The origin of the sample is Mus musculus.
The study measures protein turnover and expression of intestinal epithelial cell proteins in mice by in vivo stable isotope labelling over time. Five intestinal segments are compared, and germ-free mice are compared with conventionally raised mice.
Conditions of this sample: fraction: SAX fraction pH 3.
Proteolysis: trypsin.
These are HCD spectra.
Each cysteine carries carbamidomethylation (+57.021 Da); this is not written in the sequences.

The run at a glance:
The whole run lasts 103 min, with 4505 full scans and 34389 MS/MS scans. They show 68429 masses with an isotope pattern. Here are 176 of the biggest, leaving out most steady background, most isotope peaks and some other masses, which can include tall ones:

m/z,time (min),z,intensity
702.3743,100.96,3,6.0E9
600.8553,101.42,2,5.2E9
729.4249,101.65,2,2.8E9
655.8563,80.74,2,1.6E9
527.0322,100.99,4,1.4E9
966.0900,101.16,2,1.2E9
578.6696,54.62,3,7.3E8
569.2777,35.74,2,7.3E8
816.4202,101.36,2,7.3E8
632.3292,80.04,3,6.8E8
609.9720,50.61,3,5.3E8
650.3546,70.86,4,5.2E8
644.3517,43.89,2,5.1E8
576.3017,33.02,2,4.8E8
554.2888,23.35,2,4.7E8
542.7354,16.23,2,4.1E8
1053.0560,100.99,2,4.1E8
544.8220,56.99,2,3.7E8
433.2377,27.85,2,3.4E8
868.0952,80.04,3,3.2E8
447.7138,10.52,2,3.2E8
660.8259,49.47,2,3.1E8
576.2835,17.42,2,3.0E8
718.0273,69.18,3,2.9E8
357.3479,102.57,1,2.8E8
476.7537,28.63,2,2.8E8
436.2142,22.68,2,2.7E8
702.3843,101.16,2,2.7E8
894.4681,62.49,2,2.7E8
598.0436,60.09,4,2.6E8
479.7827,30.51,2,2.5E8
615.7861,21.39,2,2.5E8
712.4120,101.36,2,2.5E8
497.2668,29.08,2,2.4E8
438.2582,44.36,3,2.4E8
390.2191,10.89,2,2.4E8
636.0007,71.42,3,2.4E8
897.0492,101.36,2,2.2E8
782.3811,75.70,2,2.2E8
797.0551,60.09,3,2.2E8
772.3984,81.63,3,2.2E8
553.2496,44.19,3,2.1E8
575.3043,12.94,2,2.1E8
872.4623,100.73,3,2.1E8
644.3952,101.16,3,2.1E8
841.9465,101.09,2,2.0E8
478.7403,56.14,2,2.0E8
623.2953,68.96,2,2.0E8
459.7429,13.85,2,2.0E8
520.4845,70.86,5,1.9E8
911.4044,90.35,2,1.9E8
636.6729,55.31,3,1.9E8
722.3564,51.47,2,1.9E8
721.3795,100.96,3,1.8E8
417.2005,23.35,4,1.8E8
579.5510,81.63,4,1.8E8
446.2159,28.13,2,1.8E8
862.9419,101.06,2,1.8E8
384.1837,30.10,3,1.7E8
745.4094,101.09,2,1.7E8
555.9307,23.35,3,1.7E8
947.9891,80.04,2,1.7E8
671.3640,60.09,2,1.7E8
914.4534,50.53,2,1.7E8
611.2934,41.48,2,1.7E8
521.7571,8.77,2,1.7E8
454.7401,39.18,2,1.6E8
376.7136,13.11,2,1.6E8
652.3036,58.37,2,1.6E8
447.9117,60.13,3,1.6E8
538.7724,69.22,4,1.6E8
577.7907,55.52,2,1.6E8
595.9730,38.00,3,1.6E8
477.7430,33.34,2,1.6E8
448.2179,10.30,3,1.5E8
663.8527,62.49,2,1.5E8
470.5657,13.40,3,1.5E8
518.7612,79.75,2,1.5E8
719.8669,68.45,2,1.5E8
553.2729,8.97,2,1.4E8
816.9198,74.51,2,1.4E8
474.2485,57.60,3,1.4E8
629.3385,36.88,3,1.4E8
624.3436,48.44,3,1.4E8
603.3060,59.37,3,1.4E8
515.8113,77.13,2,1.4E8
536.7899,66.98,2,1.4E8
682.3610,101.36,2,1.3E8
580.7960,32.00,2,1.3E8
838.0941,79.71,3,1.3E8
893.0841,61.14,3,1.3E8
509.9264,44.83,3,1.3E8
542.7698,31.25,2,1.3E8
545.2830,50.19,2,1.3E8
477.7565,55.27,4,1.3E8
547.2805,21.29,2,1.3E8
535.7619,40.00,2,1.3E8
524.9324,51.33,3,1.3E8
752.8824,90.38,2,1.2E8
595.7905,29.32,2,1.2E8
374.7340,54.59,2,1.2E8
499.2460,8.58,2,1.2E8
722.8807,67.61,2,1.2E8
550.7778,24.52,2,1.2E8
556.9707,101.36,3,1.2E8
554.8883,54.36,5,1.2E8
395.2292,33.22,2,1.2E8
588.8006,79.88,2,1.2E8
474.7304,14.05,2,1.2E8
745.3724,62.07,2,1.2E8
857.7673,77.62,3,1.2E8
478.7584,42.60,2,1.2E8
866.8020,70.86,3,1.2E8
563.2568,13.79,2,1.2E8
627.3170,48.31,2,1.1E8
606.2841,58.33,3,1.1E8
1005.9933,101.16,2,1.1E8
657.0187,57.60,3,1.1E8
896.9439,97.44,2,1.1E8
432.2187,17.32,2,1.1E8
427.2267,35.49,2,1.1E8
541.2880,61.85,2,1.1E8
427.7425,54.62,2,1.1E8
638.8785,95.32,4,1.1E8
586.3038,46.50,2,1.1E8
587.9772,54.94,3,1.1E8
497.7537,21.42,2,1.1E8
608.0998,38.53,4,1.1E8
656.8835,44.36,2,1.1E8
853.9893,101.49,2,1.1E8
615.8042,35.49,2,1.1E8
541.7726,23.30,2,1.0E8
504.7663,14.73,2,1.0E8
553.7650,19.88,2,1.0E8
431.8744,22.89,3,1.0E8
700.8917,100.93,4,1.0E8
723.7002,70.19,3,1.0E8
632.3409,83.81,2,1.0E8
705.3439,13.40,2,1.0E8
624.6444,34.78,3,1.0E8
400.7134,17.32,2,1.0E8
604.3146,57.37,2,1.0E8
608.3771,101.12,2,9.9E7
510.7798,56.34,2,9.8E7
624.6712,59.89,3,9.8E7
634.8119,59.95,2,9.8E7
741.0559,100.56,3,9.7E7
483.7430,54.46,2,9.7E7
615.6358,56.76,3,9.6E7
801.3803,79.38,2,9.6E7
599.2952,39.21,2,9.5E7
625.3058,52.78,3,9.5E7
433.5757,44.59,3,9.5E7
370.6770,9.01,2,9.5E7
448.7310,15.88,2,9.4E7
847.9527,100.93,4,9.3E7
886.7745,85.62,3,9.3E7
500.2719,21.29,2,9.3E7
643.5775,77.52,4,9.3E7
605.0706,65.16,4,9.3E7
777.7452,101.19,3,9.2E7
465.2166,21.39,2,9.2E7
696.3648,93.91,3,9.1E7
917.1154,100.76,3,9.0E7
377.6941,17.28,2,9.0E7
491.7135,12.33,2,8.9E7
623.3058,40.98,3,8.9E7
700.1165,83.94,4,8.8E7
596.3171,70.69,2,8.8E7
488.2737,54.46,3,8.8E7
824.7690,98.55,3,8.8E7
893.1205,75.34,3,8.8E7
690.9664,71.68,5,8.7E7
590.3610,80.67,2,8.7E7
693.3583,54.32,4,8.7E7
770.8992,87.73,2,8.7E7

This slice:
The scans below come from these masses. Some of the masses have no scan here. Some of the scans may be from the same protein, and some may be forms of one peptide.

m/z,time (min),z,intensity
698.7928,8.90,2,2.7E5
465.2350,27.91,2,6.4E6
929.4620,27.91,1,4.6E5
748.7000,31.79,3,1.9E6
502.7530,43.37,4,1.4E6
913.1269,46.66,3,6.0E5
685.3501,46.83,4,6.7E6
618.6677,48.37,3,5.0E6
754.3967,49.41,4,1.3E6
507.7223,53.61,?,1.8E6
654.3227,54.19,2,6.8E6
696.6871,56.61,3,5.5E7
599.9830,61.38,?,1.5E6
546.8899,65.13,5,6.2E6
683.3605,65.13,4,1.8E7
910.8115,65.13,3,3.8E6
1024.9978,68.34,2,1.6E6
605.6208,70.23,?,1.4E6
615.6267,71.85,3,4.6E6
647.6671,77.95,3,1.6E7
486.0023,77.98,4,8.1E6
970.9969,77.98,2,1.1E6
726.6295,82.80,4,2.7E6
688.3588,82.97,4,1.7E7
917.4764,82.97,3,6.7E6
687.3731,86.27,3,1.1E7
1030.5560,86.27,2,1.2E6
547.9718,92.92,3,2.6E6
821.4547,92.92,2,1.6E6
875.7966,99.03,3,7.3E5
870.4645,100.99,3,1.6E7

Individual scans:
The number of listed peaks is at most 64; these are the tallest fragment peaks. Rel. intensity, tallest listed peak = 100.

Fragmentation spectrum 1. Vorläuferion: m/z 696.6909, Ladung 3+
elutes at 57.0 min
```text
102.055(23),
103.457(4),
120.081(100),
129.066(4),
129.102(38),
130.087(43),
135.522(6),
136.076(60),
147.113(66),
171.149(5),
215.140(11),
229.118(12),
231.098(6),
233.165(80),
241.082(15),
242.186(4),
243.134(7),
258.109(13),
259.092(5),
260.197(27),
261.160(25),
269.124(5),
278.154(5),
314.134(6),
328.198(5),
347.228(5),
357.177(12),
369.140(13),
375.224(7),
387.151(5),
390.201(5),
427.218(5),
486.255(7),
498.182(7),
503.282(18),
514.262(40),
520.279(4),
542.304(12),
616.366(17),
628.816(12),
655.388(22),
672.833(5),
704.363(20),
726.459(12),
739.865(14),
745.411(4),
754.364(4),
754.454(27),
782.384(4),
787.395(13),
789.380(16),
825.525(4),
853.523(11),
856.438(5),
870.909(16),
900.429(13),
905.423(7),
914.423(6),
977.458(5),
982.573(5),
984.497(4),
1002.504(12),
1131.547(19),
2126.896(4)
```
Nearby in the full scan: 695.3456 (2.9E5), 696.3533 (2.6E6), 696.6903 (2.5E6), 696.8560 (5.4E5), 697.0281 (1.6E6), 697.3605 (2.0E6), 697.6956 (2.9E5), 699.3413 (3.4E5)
Peak identities: 147.113 = y(1)+; 278.154 = y(2)+; 520.279 = y(4)+; 704.363 = y(6)+; 977.458 = y(9)+; 542.304 = b(5)+; 655.388 = b(6)+; 328.198 = b(6)++; 754.454 = b(7)+; 853.523 = b(8)+; 982.573 = b(9)+; 129.102 = y(1)-H2O+; 130.087 = y(1)-NH3+; 726.459 = a(7)+; 825.525 = a(8)+; 314.134 = internal SEP; 427.218 = internal PSEL; 102.055 = E immonium
Possible identities:
* GRSQLIVVEEGSEPSELMK [near certain]
From: Scinderin (Scin, Q60604)

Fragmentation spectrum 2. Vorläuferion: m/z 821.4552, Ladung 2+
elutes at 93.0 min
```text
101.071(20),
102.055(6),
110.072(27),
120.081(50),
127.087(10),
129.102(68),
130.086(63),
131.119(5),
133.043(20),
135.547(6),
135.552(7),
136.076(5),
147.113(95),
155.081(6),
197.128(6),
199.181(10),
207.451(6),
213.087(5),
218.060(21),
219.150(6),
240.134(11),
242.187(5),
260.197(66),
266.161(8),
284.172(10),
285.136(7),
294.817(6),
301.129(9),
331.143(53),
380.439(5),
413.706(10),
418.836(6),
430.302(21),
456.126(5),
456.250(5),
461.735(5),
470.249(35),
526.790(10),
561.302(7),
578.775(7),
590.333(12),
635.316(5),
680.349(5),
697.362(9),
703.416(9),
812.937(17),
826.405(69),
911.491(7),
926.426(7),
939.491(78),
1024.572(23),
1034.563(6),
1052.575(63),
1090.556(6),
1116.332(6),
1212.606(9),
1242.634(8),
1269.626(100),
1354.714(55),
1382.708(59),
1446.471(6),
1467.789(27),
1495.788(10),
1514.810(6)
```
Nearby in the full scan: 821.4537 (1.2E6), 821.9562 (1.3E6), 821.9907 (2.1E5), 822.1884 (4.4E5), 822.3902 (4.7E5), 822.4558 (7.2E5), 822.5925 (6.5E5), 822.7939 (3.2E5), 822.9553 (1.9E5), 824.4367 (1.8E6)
Peak identities: 147.113 = y(1)+; 260.197 = y(2)+; 430.302 = y(4)+; 590.333 = y(5)+; 703.416 = y(6)+; 697.362 = b(6)+; 826.405 = b(7)+; 413.706 = b(7)++; 939.491 = b(8)+; 470.249 = b(8)++; 1052.575 = b(9)+; 526.790 = b(9)++; 1212.606 = b(10)+; 1269.626 = b(11)+; 635.316 = b(11)++; 1382.708 = b(12)+; 1495.788 = b(13)+; 129.102 = y(1)-H2O+; 130.086 = y(1)-NH3+; 242.187 = y(2)-H2O+; 461.735 = b(8)-NH3++; 1034.563 = b(9)-H2O+; 911.491 = a(8)+; 1024.572 = a(9)+; 1354.714 = a(12)+; 1467.789 = a(13)+; 812.937 = parent-NH3++; 218.060 = internal CG; 331.143 = internal ICG; 102.055 = E immonium; 133.043 = C(cam) immonium
Possible identities:
* NPTRVEEIICGLIK [near certain]
From: Cytosolic 5'-nucleotidase 3A (Nt5c3a, Q9D020)

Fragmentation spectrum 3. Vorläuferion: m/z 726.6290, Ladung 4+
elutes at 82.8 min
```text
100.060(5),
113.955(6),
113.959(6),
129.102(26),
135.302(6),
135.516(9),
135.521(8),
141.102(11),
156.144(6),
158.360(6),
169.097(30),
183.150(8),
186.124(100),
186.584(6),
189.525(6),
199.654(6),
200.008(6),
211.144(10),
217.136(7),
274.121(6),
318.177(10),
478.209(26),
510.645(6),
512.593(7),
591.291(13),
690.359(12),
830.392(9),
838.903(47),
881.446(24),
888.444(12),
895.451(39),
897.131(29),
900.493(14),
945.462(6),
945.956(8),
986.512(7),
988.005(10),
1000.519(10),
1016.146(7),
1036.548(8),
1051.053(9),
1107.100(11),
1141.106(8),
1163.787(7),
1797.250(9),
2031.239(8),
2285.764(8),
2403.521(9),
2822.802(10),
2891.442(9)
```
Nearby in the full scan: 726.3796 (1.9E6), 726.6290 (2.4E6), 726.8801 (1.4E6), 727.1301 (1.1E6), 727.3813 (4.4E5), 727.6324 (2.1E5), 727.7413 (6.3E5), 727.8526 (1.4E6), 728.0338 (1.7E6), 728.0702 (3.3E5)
Peak identities: 318.177 = y(3)+; 478.209 = y(4)+; 591.291 = y(5)+; 690.359 = y(6)+; 900.493 = y(8)+; 897.131 = y(22)+++; 888.444 = b(14)++; 945.462 = b(15)++; 881.446 = b(22)+++; 129.102 = y(1)-H2O+; 186.124 = a(2)+; 945.956 = b(15)++ isotope
Possible identities:
* NVPNWHRDLVRVCENIPIVLCGNK with an M+1 precursor [very likely]
From: GTP-binding nuclear protein Ran (Ran, P62827)

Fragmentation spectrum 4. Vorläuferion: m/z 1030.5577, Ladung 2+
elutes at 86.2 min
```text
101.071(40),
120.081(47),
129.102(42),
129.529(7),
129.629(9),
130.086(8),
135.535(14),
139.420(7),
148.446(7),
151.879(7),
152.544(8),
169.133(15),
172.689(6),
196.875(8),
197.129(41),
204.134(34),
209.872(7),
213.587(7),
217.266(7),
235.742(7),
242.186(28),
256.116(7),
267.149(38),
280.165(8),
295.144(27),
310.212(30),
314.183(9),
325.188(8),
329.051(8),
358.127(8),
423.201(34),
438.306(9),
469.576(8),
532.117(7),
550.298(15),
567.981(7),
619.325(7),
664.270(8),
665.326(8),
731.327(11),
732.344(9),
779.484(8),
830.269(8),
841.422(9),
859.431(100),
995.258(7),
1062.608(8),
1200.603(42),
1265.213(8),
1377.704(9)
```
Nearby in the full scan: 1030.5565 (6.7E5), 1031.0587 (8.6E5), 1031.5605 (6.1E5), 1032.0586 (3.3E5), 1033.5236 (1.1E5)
Peak identities: 204.134 = y(2)+; 550.298 = y(5)+; 665.326 = y(6)+; 859.431 = y(8)+; 1200.603 = y(11)+; 295.144 = b(2)+; 423.201 = b(3)+; 619.325 = b(5)+; 129.102 = y(1)-H2O+; 130.086 = y(1)-NH3+; 314.183 = y(3)-H2O+; 841.422 = y(8)-H2O+; 267.149 = a(2)+; 169.133 = internal PV-CO; 197.129 = internal PV; 242.186 = internal LK; 310.212 = internal PVL; 325.188 = internal QPV; 438.306 = internal PVLK; 101.071 = Q immonium; 120.081 = F immonium
Possible identities:
* FFQPVLKPMLPPDAFQGK [very likely]
From: 2,4-dienoyl-CoA reductase [(3E)-enoyl-CoA-producing], mitochondrial (Decr1, Q9CQ62)

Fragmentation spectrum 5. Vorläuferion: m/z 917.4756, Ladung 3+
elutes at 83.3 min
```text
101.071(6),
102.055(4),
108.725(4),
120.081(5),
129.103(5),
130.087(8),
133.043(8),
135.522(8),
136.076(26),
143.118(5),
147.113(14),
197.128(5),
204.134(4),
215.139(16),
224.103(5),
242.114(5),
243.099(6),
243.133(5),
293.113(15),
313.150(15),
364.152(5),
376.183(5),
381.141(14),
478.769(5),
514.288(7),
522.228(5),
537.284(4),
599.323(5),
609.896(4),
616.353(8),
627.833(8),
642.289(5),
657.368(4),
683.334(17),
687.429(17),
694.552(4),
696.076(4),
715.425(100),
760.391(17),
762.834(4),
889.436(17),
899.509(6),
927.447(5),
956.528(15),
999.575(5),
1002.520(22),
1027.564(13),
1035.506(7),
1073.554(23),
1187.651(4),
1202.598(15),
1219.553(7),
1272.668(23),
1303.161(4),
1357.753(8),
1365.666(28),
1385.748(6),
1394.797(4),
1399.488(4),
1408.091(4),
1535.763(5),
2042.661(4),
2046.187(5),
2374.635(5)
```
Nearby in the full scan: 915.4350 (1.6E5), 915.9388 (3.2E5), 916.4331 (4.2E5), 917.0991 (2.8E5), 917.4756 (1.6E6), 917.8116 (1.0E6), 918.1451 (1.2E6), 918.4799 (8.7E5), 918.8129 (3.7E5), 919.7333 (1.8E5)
Peak identities: 147.113 = y(1)+; 376.183 = y(3)+; 760.391 = y(6)+; 889.436 = y(7)+; 1002.520 = y(8)+; 1073.554 = y(9)+; 537.284 = y(9)++; 1202.598 = y(10)+; 1365.666 = y(11)+; 683.334 = y(11)++; 1535.763 = y(13)+; 616.353 = b(6)+; 715.425 = b(7)+; 899.509 = b(9)+; 956.528 = b(10)+; 478.769 = b(10)++; 1027.564 = b(11)+; 514.288 = b(11)++; 1272.668 = b(14)+; 1385.748 = b(15)+; 129.103 = y(1)-H2O+; 130.087 = y(1)-NH3+; 599.323 = b(6)-NH3+; 627.833 = b(14)-H2O++; 143.118 = a(2)+; 687.429 = a(7)+; 999.575 = a(11)+; 1357.753 = a(15)+; 197.128 = internal VP; 215.139 = internal LE-CO; 224.103 = internal PSG-H2O; 242.114 = internal PSG; 243.133 = internal LE; 293.113 = internal YE; 313.150 = internal PSGA; 364.152 = internal YEA; 102.055 = E immonium; 120.081 = F immonium; 136.076 = Y immonium
Possible identities:
* GLFRAAVPSGASTGIYEALELRDNDK [near certain]
From: Alpha-enolase (Eno1, P17182)

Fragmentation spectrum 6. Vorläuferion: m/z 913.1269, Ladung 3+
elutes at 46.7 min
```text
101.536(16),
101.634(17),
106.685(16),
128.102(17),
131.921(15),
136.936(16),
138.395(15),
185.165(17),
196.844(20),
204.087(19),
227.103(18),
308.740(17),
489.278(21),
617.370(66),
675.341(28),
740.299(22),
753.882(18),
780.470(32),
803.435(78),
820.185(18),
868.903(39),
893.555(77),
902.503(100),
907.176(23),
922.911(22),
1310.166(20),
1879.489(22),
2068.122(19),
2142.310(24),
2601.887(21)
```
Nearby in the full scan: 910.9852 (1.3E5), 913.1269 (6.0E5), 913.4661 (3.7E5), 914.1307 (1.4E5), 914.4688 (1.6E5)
Peak identities: 617.370 = y(5)+; 803.435 = y(7)+; 902.503 = y(8)+; 922.911 = y(17)++; 780.470 = b(7)+; 893.555 = b(8)+; 753.882 = b(14)++; 868.903 = b(16)++; 185.165 = a(2)+; 227.103 = internal PE
Possible identities:
* VLGRKPELPDGDNDDDVVADISNRK [very likely]
From: Scinderin (Scin, Q60604)

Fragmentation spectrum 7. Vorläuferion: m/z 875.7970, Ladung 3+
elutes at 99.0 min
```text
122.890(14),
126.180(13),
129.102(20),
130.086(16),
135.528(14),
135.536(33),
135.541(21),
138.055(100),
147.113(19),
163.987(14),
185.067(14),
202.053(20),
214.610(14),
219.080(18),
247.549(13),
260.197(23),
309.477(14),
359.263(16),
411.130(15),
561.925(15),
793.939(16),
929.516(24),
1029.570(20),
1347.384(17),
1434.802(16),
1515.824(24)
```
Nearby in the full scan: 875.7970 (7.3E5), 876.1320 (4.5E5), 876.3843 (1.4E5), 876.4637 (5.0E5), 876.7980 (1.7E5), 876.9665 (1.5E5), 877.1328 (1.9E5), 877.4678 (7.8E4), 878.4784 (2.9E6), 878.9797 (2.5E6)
Peak identities: 147.113 = y(1)+; 260.197 = y(2)+; 359.263 = y(3)+; 1515.824 = y(13)+; 793.939 = y(14)++; 929.516 = y(17)++; 1029.570 = y(19)++; 219.080 = b(2)+; 129.102 = y(1)-H2O+; 130.086 = y(1)-NH3+
Possible identities:
* AM(ox)TTFLSTLGAQCVIASRNIDVLK [very likely]
From: 2,4-dienoyl-CoA reductase [(3E)-enoyl-CoA-producing], mitochondrial (Decr1, Q9CQ62)

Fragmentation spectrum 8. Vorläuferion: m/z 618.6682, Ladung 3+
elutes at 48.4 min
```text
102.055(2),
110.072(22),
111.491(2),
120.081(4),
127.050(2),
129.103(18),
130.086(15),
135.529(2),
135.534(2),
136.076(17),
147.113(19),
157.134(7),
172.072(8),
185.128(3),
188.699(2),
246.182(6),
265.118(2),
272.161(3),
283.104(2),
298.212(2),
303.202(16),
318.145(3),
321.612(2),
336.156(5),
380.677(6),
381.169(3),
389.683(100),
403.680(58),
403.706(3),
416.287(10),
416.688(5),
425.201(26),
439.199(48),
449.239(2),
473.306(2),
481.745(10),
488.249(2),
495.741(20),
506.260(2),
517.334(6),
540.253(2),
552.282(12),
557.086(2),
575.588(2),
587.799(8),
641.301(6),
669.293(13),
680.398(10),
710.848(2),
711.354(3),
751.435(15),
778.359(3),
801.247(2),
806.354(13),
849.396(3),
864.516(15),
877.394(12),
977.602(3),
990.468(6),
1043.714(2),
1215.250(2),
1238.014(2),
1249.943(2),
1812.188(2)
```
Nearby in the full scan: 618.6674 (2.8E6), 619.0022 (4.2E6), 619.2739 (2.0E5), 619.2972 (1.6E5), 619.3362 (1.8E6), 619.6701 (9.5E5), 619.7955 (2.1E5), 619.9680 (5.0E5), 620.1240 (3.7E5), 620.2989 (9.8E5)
Peak identities: 147.113 = y(1)+; 246.182 = y(2)+; 303.202 = y(3)+; 416.287 = y(4)+; 517.334 = y(5)+; 680.398 = y(6)+; 751.435 = y(7)+; 864.516 = y(8)+; 977.602 = y(9)+; 172.072 = b(2)+; 283.104 = b(3)+; 540.253 = b(5)+; 669.293 = b(6)+; 806.354 = b(7)+; 403.680 = b(7)++; 877.394 = b(8)+; 439.199 = b(8)++; 990.468 = b(9)+; 495.741 = b(9)++; 552.282 = b(10)++; 587.799 = b(11)++; 129.103 = y(1)-H2O+; 130.086 = y(1)-NH3+; 710.848 = b(13)-H2O++; 641.301 = a(6)+; 778.359 = a(7)+; 849.396 = a(8)+; 157.134 = internal AL-CO; 185.128 = internal AL; 265.118 = internal YT; 272.161 = internal TLG; 298.212 = internal ALL; 318.145 = internal AYT-H2O; 336.156 = internal AYT; 449.239 = internal LAYT; 102.055 = E immonium; 110.072 = H immonium; 136.076 = Y immonium
Possible identities:
* NGQ(-nh3)TREHALLAYTLGVK [likely]
From: Elongation factor 1-alpha 1 (Eef1a1, P10126) (or a close relative), if the peptide is right

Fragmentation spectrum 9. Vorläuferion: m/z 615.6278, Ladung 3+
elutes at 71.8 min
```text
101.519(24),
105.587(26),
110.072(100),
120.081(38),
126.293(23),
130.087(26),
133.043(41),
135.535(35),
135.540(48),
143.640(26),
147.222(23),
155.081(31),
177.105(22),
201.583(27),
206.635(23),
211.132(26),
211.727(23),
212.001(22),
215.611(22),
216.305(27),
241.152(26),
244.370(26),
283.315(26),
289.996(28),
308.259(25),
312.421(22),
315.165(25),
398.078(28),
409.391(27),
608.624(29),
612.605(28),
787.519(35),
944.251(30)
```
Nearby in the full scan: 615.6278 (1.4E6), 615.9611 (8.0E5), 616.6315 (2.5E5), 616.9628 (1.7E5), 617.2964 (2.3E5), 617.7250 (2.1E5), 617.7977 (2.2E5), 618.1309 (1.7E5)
Peak identities: no assignments
Possible identities: unknown

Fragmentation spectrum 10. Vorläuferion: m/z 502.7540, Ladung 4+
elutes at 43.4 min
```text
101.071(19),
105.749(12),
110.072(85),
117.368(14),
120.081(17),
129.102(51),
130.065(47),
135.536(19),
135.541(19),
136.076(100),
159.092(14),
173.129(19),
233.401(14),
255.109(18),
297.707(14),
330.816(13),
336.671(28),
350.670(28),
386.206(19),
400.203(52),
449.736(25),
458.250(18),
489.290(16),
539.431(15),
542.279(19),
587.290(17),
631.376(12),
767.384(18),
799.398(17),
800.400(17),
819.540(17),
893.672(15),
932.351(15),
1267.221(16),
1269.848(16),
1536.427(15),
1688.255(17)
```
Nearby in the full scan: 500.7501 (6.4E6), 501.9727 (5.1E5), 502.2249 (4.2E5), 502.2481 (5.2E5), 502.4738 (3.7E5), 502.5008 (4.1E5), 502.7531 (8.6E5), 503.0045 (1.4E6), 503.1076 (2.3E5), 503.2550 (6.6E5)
Peak identities: 489.290 = y(3)+; 767.384 = y(5)+; 350.670 = b(5)++; 799.398 = b(6)+; 400.203 = b(6)++; 449.736 = b(7)++; 129.102 = y(1)-H2O+; 587.290 = y(4)-NH3+; 101.071 = Q immonium; 110.072 = H immonium; 136.076 = Y immonium; 159.092 = W immonium; 800.400 = b(6)+ isotope
Possible identities:
* HGRWYVVQTNYDRWK [very likely]
From: Acid ceramidase (Asah1, Q9WV54)

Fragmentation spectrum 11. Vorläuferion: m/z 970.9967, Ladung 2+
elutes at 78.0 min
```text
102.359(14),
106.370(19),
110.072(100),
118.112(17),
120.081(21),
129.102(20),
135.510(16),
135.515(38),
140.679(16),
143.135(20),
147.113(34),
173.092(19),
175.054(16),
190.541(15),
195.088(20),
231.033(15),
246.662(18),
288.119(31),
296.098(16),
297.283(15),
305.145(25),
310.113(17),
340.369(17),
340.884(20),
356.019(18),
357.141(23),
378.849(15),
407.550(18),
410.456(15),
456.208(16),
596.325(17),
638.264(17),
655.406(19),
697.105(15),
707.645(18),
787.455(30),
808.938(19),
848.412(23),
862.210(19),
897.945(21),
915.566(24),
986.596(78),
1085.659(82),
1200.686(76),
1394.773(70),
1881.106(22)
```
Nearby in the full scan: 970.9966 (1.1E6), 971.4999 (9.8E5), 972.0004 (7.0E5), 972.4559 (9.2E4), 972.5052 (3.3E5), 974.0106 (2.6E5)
Peak identities: 147.113 = y(1)+; 915.566 = y(8)+; 986.596 = y(9)+; 1085.659 = y(10)+; 1200.686 = y(11)+; 1394.773 = y(13)+; 173.092 = b(2)+; 288.119 = b(3)+; 848.412 = b(16)++; 897.945 = b(17)++; 129.102 = y(1)-H2O+; 195.088 = internal GH; 310.113 = internal GHD; 110.072 = H immonium
Possible identities:
* ATDCVGHDVATLLRDAVK [near certain]
From: Hexokinase-1 (Hk1, P17710)

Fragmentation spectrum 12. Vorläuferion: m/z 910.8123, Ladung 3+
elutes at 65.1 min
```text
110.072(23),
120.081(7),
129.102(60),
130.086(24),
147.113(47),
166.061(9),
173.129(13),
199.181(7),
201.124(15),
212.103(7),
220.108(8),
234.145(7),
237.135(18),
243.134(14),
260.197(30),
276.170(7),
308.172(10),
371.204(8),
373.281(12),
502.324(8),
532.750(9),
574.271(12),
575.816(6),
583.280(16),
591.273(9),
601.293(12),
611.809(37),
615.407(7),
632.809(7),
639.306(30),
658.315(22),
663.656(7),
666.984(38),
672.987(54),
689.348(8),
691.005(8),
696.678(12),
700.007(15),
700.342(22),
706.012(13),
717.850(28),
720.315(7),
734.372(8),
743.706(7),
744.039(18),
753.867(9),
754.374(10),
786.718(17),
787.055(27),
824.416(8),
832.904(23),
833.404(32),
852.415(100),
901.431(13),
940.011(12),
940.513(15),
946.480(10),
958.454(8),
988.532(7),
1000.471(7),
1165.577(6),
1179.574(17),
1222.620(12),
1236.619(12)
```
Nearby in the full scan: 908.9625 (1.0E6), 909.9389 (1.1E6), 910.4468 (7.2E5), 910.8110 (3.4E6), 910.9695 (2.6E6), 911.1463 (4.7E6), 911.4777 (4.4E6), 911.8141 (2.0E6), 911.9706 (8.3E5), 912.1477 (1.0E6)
Peak identities: 147.113 = y(1)+; 260.197 = y(2)+; 373.281 = y(3)+; 502.324 = y(4)+; 615.407 = y(5)+; 940.011 = y(16)++; 237.135 = b(2)+; 308.172 = b(3)+; 852.415 = b(7)+; 1222.620 = b(10)+; 611.809 = b(10)++; 717.850 = b(12)++; 832.904 = b(14)++; 901.431 = b(15)++; 958.454 = b(16)++; 1179.574 = b(20)++; 129.102 = y(1)-H2O+; 130.086 = y(1)-NH3+; 1000.471 = b(17)-NH3++; 824.416 = a(7)+; 173.129 = internal TV-CO; 201.124 = internal TV; 243.134 = internal LE; 371.204 = internal DVR; 110.072 = H immonium; 940.513 = y(16)++ isotope
Possible identities:
* VHAIRCDVRDPDMVHNTVLELIK [near certain]
From: 2,4-dienoyl-CoA reductase [(3E)-enoyl-CoA-producing], mitochondrial (Decr1, Q9CQ62)
Likely co-fragmented peptide: KFEEDLLLLEDQNSK (2+), giving 234.145 = y(2)+; 276.170 = b(2)+; 591.273 = y(5)+; 720.315 = y(6)+; 833.404 = y(7)+; 946.480 = y(8)+; 988.532 = b(8)+

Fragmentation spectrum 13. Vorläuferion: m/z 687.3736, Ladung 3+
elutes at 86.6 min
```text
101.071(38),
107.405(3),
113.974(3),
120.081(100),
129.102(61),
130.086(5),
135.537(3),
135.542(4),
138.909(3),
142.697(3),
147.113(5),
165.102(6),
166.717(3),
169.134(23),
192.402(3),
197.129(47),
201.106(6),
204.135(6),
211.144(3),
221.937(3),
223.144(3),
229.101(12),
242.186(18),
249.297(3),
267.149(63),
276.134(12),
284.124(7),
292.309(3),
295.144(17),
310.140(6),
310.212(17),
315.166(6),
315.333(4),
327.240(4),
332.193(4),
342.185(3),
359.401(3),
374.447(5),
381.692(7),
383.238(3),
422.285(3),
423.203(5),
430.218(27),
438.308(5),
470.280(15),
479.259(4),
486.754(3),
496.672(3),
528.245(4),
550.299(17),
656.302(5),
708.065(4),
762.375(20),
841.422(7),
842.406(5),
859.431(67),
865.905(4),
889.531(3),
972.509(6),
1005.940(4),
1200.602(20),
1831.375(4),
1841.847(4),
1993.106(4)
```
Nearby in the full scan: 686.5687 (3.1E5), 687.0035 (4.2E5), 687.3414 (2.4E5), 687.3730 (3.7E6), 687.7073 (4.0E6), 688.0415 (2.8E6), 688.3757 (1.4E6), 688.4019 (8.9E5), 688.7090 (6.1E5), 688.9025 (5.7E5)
The same neutral mass as scan 4, at another charge and at about the same time. Shared peaks include scan 4's b(2)+, b(3)+, y(2)+, y(5)+, y(8)+ and y(11)+.
Peak identities: 147.113 = y(1)+; 204.135 = y(2)+; 332.193 = y(3)+; 479.259 = y(4)+; 550.299 = y(5)+; 762.375 = y(7)+; 381.692 = y(7)++; 859.431 = y(8)+; 430.218 = y(8)++; 972.509 = y(9)+; 486.754 = y(9)++; 1200.602 = y(11)+; 295.144 = b(2)+; 423.203 = b(3)+; 129.102 = y(1)-H2O+; 130.086 = y(1)-NH3+; 315.166 = y(3)-NH3+; 841.422 = y(8)-H2O+; 842.406 = y(8)-NH3+; 470.280 = b(8)-H2O++; 267.149 = a(2)+; 169.134 = internal PV-CO; 197.129 = internal PV; 201.106 = internal PM-CO; 211.144 = internal LP; 229.101 = internal PM; 242.186 = internal LK; 276.134 = internal FQ; 284.124 = internal PDA; 310.140 = internal PPD; 310.212 = internal PVL; 342.185 = internal PML; 438.308 = internal PVLK; 528.245 = internal PPDAF; 656.302 = internal PPDAFQ; 101.071 = Q immonium; 120.081 = F immonium
Possible identities:
* FFQPVLKPMLPPDAFQGK [near certain]
From: 2,4-dienoyl-CoA reductase [(3E)-enoyl-CoA-producing], mitochondrial (Decr1, Q9CQ62)

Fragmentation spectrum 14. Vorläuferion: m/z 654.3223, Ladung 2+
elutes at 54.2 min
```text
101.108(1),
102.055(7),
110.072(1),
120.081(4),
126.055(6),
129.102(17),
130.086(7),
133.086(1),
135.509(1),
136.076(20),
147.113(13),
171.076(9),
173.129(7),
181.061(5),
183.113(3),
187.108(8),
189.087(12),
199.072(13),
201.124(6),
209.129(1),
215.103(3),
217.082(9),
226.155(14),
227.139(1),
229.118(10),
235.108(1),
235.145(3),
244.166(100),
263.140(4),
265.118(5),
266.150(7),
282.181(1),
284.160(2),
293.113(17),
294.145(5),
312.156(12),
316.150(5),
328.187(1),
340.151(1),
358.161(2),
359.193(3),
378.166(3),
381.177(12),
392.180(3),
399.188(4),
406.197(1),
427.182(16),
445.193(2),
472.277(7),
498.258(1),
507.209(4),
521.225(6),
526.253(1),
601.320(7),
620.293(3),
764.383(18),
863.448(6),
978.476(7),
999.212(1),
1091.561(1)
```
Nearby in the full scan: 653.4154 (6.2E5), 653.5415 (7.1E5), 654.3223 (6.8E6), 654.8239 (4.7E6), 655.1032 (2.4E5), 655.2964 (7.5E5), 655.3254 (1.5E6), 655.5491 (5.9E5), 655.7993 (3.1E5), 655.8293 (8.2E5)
Peak identities: 147.113 = y(1)+; 244.166 = y(2)+; 359.193 = y(3)+; 472.277 = y(4)+; 601.320 = y(5)+; 764.383 = y(6)+; 863.448 = y(7)+; 978.476 = y(8)+; 1091.561 = y(9)+; 217.082 = b(2)+; 445.193 = b(4)+; 129.102 = y(1)-H2O+; 130.086 = y(1)-NH3+; 226.155 = y(2)-H2O+; 227.139 = y(2)-NH3+; 199.072 = b(2)-H2O+; 312.156 = b(3)-H2O+; 427.182 = b(4)-H2O+; 526.253 = b(5)-H2O+; 102.055 = a(1)+; 189.087 = a(2)+; 173.129 = internal SL-CO; 183.113 = internal SL-H2O; 187.108 = internal DV-CO; 201.124 = internal SL; 215.103 = internal DV; 229.118 = internal LD; 235.145 = internal VY-CO; 263.140 = internal VY; 265.118 = internal YE-CO; 293.113 = internal YE; 316.150 = internal SLD; 328.187 = internal LDV; 340.151 = internal ELD-H2O; 358.161 = internal ELD; 378.166 = internal DVY; 392.180 = internal VYE; 406.197 = internal YEL; 507.209 = internal DVYE; 521.225 = internal YELD; 101.108 = K immonium; 136.076 = Y immonium
Possible identities:
* ESLDVYELDPK [near certain]
From: Acid ceramidase (Asah1, Q9WV54)

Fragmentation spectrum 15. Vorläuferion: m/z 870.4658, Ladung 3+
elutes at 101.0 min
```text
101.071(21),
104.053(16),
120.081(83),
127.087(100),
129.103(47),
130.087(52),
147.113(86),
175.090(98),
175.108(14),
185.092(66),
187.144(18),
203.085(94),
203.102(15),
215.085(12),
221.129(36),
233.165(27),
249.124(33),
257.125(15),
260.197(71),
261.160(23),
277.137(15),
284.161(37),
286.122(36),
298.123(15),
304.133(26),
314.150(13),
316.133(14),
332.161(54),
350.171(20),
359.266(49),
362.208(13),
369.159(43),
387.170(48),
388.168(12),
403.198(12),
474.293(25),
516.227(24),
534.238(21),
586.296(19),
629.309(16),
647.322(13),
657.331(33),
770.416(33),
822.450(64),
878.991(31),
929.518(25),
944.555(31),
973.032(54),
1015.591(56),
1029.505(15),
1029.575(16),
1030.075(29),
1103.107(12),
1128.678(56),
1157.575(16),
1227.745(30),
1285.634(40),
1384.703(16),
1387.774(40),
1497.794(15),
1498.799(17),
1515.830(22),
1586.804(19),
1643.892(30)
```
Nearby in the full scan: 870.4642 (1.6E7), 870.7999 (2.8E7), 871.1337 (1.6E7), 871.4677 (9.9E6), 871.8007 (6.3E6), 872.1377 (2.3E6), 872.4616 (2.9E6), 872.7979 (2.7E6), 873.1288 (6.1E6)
Against scan 7, this peptide measures about 15.99 Da lighter. The peaks in common include scan 7's y(1)+, y(2)+, y(3)+, y(13)+, y(17)++ and y(19)++. Shifted by that mass: that scan's b(2)+ to 203.085.
Peak identities: 147.113 = y(1)+; 260.197 = y(2)+; 359.266 = y(3)+; 474.293 = y(4)+; 944.555 = y(8)+; 1015.591 = y(9)+; 1128.678 = y(10)+; 1227.745 = y(11)+; 1387.774 = y(12)+; 1515.830 = y(13)+; 1643.892 = y(15)+; 822.450 = y(15)++; 878.991 = y(16)++; 929.518 = y(17)++; 973.032 = y(18)++; 1029.575 = y(19)++; 1103.107 = y(20)++; 203.085 = b(2)+; 304.133 = b(3)+; 129.103 = y(1)-H2O+; 130.087 = y(1)-NH3+; 1498.799 = y(13)-NH3+; 286.122 = b(3)-H2O+; 387.170 = b(4)-H2O+; 534.238 = b(5)-H2O+; 647.322 = b(6)-H2O+; 175.090 = a(2)+; 175.108 = internal TT-CO; 185.092 = internal TT-H2O; 203.102 = internal TT; 221.129 = internal TF-CO; 233.165 = internal FL-CO; 249.124 = internal TF; 257.125 = internal GAQ; 261.160 = internal FL; 332.161 = internal TTF-H2O; 350.171 = internal TTF; 362.208 = internal TFL; 388.168 = internal QCV; 101.071 = Q immonium; 104.053 = M immonium; 120.081 = F immonium; 1030.075 = y(19)++ isotope
Possible identities:
* AMTTFLSTLGAQCVIASRNIDVLK [near certain]
From: 2,4-dienoyl-CoA reductase [(3E)-enoyl-CoA-producing], mitochondrial (Decr1, Q9CQ62)

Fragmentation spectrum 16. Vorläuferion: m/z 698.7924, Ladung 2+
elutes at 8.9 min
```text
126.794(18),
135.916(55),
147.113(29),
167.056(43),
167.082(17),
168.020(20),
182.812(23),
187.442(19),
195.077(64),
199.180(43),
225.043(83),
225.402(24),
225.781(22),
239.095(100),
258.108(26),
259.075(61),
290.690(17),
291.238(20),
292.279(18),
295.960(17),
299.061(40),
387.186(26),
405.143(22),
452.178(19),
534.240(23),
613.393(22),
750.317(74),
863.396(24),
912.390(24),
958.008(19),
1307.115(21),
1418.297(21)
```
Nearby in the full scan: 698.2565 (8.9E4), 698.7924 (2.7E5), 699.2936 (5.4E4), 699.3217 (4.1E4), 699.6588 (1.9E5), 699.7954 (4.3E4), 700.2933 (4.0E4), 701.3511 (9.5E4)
Peak identities: 147.113 = y(1)+; 534.240 = y(4)+; 750.317 = y(6)+; 863.396 = y(7)+; 387.186 = y(3)-H2O+; 259.075 = b(2)-H2O+; 405.143 = internal M(ox)EQ
Possible identities:
* EM(ox)EQISEEEEK [very likely]
From: Harmonin (Ush1c, Q9ES64)

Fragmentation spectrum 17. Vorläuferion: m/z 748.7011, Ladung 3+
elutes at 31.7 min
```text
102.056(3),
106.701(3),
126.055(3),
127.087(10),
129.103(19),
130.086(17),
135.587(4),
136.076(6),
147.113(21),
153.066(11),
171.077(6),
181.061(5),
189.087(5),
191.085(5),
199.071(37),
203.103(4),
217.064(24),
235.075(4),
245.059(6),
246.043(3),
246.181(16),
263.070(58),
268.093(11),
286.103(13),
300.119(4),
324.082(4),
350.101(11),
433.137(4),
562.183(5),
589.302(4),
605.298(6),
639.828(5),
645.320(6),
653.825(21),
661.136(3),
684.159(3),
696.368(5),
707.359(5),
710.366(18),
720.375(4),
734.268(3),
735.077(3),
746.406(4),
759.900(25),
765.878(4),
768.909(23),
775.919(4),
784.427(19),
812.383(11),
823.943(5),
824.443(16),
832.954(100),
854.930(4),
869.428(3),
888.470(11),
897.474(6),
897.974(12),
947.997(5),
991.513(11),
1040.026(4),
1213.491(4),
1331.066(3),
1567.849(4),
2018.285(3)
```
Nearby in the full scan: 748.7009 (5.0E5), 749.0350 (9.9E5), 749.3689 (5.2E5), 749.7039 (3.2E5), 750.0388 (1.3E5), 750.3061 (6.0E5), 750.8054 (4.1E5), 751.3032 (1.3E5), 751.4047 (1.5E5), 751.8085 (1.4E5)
Peak identities: 147.113 = y(1)+; 246.181 = y(2)+; 1567.849 = y(12)+; 784.427 = y(12)++; 832.954 = y(13)++; 897.474 = y(14)++; 947.997 = y(15)++; 991.513 = y(16)++; 263.070 = b(2)+; 350.101 = b(3)+; 129.103 = y(1)-H2O+; 130.086 = y(1)-NH3+; 775.919 = y(12)-NH3++; 823.943 = y(13)-H2O++; 824.443 = y(13)-NH3++; 888.470 = y(14)-H2O++; 1040.026 = y(17)-H2O++; 199.071 = b(2)-CH4SO+; 245.059 = b(2)-H2O+; 286.103 = b(3)-CH4SO+; 433.137 = b(4)-H2O+; 562.183 = b(5)-H2O+; 235.075 = a(2)+; 171.077 = internal ST-H2O; 189.087 = internal ST; 102.056 = E immonium; 136.076 = Y immonium; 897.974 = y(14)++ isotope
Possible identities:
* M(ox)DSTEPPYSQK(me2)RYEEIVK [long shot]
* M(ox)DSTEPPYSQKR(me2)YEEIVK [long shot]
The peaks do not settle the modification site.
From: Elongation factor 1-alpha 1 (Eef1a1, P10126), if the peptide is right

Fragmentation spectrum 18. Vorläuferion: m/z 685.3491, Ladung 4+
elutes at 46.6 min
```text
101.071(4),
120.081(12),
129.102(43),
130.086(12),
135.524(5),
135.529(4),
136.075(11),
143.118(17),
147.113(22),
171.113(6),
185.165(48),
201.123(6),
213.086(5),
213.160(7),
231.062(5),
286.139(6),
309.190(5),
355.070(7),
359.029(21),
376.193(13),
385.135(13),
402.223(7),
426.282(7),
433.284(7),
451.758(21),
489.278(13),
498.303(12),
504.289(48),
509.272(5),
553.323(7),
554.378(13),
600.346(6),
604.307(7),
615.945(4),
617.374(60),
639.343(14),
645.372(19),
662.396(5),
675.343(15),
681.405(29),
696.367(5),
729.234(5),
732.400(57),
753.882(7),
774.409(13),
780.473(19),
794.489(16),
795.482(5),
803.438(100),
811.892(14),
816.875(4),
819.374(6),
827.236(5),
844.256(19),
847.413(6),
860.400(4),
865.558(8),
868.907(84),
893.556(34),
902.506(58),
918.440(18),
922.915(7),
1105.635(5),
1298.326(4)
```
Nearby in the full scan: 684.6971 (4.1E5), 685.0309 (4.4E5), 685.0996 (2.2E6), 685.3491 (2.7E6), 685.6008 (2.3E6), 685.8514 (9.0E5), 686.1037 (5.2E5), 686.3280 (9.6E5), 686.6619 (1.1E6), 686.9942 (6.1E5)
Peak identities: 147.113 = y(1)+; 504.289 = y(4)+; 617.374 = y(5)+; 309.190 = y(5)++; 732.400 = y(6)+; 803.438 = y(7)+; 402.223 = y(7)++; 902.506 = y(8)+; 451.758 = y(8)++; 816.875 = y(15)++; 922.915 = y(17)++; 213.160 = b(2)+; 426.282 = b(4)+; 554.378 = b(5)+; 780.473 = b(7)+; 893.556 = b(8)+; 1105.635 = b(10)+; 553.323 = b(10)++; 639.343 = b(12)++; 696.367 = b(13)++; 753.882 = b(14)++; 868.907 = b(16)++; 918.440 = b(17)++; 129.102 = y(1)-H2O+; 130.086 = y(1)-NH3+; 600.346 = y(5)-NH3+; 860.400 = b(16)-NH3++; 185.165 = a(2)+; 865.558 = a(8)+; 143.118 = internal LG-CO; 171.113 = internal LG; 201.123 = internal IS; 213.086 = internal PD; 231.062 = internal DD; 286.139 = internal VAD; 385.135 = internal PDGD
Possible identities:
* VLGRKPELPDGDNDDDVVADISNRK with an M+1 precursor [near certain]
From: Scinderin (Scin, Q60604)

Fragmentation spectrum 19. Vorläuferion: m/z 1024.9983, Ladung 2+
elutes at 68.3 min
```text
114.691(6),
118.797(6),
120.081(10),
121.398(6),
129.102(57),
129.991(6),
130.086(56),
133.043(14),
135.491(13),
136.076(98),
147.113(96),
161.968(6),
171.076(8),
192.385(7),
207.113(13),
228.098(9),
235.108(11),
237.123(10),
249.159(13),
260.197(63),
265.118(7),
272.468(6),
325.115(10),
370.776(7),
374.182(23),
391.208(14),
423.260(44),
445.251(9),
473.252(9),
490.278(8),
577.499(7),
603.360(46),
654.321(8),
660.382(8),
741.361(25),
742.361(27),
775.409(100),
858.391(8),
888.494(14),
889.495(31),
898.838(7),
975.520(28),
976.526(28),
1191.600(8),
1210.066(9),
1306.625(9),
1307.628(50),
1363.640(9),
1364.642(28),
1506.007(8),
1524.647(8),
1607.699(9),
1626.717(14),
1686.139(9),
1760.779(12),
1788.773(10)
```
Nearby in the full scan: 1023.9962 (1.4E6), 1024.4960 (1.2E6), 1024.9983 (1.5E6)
Peak identities: 147.113 = y(1)+; 260.197 = y(2)+; 423.260 = y(3)+; 741.361 = y(6)+; 235.108 = b(2)+; 391.208 = b(3)+; 490.278 = b(4)+; 603.360 = b(5)+; 660.382 = b(6)+; 775.409 = b(7)+; 888.494 = b(8)+; 975.520 = b(9)+; 1191.600 = b(11)+; 1306.625 = b(12)+; 1363.640 = b(13)+; 129.102 = y(1)-H2O+; 130.086 = y(1)-NH3+; 374.182 = b(3)-NH3+; 473.252 = b(4)-NH3+; 1607.699 = b(15)-NH3+; 207.113 = a(2)+; 237.123 = internal TY-CO; 265.118 = internal TY; 120.081 = F immonium; 133.043 = C(cam) immonium; 136.076 = Y immonium; 742.361 = y(6)+ isotope; 889.495 = b(8)+ isotope; 976.526 = b(9)+ isotope; 1307.628 = b(12)+ isotope; 1364.642 = b(13)+ isotope
Possible identities:
* SFRVLGDLSSEDGCTYLK with an M+2 precursor [near certain]
From: Methylcrotonoyl-CoA carboxylase subunit alpha, mitochondrial (Mccc1, Q99MR8)

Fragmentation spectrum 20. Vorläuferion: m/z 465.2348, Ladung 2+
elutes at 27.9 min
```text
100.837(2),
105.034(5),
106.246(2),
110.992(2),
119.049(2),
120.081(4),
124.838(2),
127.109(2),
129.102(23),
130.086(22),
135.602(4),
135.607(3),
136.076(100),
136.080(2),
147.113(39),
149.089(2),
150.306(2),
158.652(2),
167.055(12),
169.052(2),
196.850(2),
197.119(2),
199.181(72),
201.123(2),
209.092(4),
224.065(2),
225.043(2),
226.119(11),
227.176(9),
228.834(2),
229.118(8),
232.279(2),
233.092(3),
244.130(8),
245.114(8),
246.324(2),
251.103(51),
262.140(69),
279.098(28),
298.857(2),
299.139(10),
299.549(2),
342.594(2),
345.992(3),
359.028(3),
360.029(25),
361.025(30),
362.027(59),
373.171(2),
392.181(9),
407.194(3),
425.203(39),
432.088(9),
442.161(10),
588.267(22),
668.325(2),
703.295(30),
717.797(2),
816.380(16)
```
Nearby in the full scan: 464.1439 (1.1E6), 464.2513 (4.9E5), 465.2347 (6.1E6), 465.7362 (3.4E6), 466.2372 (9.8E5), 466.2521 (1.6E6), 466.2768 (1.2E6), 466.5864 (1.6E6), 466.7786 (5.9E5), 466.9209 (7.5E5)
Peak identities: 147.113 = y(1)+; 262.140 = y(2)+; 425.203 = y(3)+; 588.267 = y(4)+; 703.295 = y(5)+; 816.380 = y(6)+; 227.176 = b(2)+; 668.325 = b(5)+; 129.102 = y(1)-H2O+; 130.086 = y(1)-NH3+; 244.130 = y(2)-H2O+; 245.114 = y(2)-NH3+; 407.194 = y(3)-H2O+; 199.181 = a(2)+; 201.123 = internal LD-CO; 229.118 = internal LD; 251.103 = internal DY-CO; 279.098 = internal DY; 392.181 = internal LDY; 442.161 = internal DYY; 136.076 = Y immonium
Possible identities:
* LLDYYDK [near certain]
From: Malonate--CoA ligase ACSF3, mitochondrial (Acsf3, Q3URE1)

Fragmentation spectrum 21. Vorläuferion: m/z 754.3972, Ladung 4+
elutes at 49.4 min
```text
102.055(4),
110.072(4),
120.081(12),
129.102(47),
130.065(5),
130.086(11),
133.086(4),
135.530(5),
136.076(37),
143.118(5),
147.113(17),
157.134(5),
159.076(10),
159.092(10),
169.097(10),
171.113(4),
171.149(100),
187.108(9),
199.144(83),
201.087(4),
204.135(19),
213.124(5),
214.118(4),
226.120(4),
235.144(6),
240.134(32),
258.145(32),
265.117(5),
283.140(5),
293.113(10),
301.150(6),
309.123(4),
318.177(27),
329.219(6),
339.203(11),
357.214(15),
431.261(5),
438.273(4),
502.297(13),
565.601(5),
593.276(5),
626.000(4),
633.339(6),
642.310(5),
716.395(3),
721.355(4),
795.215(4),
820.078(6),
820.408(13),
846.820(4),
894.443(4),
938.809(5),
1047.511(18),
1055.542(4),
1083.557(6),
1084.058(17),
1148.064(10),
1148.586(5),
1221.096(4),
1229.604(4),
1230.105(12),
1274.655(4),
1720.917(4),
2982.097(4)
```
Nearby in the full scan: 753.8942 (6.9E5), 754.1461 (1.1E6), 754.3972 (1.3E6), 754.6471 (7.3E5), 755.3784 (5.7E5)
Peak identities: 147.113 = y(1)+; 204.135 = y(2)+; 318.177 = y(3)+; 431.261 = y(4)+; 502.297 = y(5)+; 633.339 = y(6)+; 1047.511 = y(10)+; 1274.655 = y(12)+; 1083.557 = y(22)++; 1148.064 = y(23)++; 1229.604 = y(24)++; 820.078 = y(24)+++; 938.809 = y(28)+++; 199.144 = b(2)+; 820.408 = b(17)++; 129.102 = y(1)-H2O+; 130.086 = y(1)-NH3+; 187.108 = y(2)-NH3+; 301.150 = y(3)-NH3+; 1221.096 = y(24)-NH3++; 438.273 = b(5)-H2O+; 171.149 = a(2)+; 143.118 = internal AV-CO; 159.076 = internal SA; 171.113 = internal AV; 201.087 = internal AE; 214.118 = internal GGV; 240.134 = internal VSA-H2O; 258.145 = internal VSA; 265.117 = internal YE-CO; 293.113 = internal YE; 357.214 = internal VVSA; 102.055 = E immonium; 110.072 = H immonium; 136.076 = Y immonium; 1084.058 = y(22)++ isotope; 1230.105 = y(24)++ isotope
Possible identities:
* VVVSAVYEGGAAERHGGVVKGDEIMAINGK with an M+2 precursor [very likely]
From: Harmonin (Ush1c, Q9ES64)

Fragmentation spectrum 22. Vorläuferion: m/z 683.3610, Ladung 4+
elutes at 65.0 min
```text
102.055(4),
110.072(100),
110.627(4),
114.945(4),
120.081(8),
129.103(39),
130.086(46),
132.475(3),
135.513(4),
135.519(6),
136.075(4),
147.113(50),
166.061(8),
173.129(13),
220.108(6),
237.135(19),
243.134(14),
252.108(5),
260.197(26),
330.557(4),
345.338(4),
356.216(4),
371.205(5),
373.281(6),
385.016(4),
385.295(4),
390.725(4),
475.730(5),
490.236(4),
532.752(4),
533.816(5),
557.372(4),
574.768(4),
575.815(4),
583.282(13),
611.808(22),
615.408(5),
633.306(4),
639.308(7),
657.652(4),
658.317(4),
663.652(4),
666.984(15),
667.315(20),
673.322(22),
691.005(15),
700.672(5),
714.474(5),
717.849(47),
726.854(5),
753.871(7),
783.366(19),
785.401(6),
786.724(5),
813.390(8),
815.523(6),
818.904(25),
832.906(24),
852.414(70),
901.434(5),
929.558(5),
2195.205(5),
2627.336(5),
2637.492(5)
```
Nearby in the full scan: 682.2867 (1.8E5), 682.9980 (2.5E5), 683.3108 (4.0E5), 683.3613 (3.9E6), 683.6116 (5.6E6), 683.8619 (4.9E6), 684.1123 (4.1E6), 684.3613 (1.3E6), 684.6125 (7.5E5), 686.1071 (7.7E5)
The same neutral mass as scan 12, in a different charge state and at about the same time. Recurring here: that scan's b(10)++, b(12)++, b(14)++, b(15)++, y(1)+, y(2)+, y(3)+ and y(5)+.
Peak identities: 147.113 = y(1)+; 260.197 = y(2)+; 373.281 = y(3)+; 615.408 = y(5)+; 714.474 = y(6)+; 815.523 = y(7)+; 929.558 = y(8)+; 533.816 = y(9)++; 356.216 = y(9)+++; 237.135 = b(2)+; 852.414 = b(7)+; 611.808 = b(10)++; 717.849 = b(12)++; 783.366 = b(13)++; 832.906 = b(14)++; 901.434 = b(15)++; 639.308 = b(16)+++; 786.724 = b(20)+++; 129.103 = y(1)-H2O+; 130.086 = y(1)-NH3+; 243.134 = internal LE; 252.108 = internal HN; 371.205 = internal DVR; 102.055 = E immonium; 110.072 = H immonium
Possible identities:
* VHAIRCDVRDPDMVHNTVLELIK [near certain]
From: 2,4-dienoyl-CoA reductase [(3E)-enoyl-CoA-producing], mitochondrial (Decr1, Q9CQ62)

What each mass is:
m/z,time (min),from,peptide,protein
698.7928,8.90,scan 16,EM(ox)EQISEEEEK,Ush1c
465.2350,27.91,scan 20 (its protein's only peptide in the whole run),LLDYYDK,Acsf3 (rests on one peptide)
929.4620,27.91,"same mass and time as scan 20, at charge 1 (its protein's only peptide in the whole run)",LLDYYDK,Acsf3 (rests on one peptide)
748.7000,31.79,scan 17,M(ox)DSTEPPYSQK(me2)RYEEIVK (only a guess),"Eef1a1, if the peptide is right"
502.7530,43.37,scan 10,HGRWYVVQTNYDRWK,Asah1
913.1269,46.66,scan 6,VLGRKPELPDGDNDDDVVADISNRK,Scin
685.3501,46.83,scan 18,VLGRKPELPDGDNDDDVVADISNRK with an M+1 precursor,Scin
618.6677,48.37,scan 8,NGQ(-nh3)TREHALLAYTLGVK (uncertain),"Eef1a1 (or a close relative), if the peptide is right"
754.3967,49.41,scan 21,VVVSAVYEGGAAERHGGVVKGDEIMAINGK with an M+2 precursor,Ush1c
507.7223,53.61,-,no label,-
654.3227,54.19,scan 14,ESLDVYELDPK,Asah1
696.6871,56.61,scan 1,GRSQLIVVEEGSEPSELMK,Scin
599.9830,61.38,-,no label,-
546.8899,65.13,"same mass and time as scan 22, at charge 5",VHAIRCDVRDPDMVHNTVLELIK,Decr1
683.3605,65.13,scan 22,VHAIRCDVRDPDMVHNTVLELIK,Decr1
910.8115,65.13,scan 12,VHAIRCDVRDPDMVHNTVLELIK,Decr1
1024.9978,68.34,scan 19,SFRVLGDLSSEDGCTYLK with an M+2 precursor,Mccc1
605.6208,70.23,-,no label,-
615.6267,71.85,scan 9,no label,-
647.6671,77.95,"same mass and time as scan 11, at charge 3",ATDCVGHDVATLLRDAVK,Hk1
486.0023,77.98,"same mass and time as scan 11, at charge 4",ATDCVGHDVATLLRDAVK,Hk1
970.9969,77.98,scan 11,ATDCVGHDVATLLRDAVK,Hk1
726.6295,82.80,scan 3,NVPNWHRDLVRVCENIPIVLCGNK with an M+1 precursor,Ran
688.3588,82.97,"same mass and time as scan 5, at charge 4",GLFRAAVPSGASTGIYEALELRDNDK,Eno1
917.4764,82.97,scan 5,GLFRAAVPSGASTGIYEALELRDNDK,Eno1
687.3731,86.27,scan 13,FFQPVLKPMLPPDAFQGK,Decr1
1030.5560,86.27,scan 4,FFQPVLKPMLPPDAFQGK,Decr1
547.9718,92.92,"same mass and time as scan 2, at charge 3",NPTRVEEIICGLIK,Nt5c3a
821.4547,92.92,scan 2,NPTRVEEIICGLIK,Nt5c3a
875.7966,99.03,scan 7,AM(ox)TTFLSTLGAQCVIASRNIDVLK,Decr1
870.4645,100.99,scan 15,AMTTFLSTLGAQCVIASRNIDVLK,Decr1

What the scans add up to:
- Scans 1, 6 and 18: 2 peptides of Scinderin (Scin, Q60604). These scans cover residues 204-247 of its 715 residues.
- Scans 4, 7, 12, 13, 15 and 22: 3 peptides of 2,4-dienoyl-CoA reductase [(3E)-enoyl-CoA-producing], mitochondrial (Decr1, Q9CQ62). These scans cover residues 43-60, 74-97 and 111-133 of its 335 residues.
- Scans 10 and 14: 2 peptides of Acid ceramidase (Asah1, Q9WV54). These scans cover residues 299-324 of its 394 residues.
- Scans 16 and 21: 2 peptides of Harmonin (Ush1c, Q9ES64). These scans cover residues 359-369 and 779-808 of its 910 residues.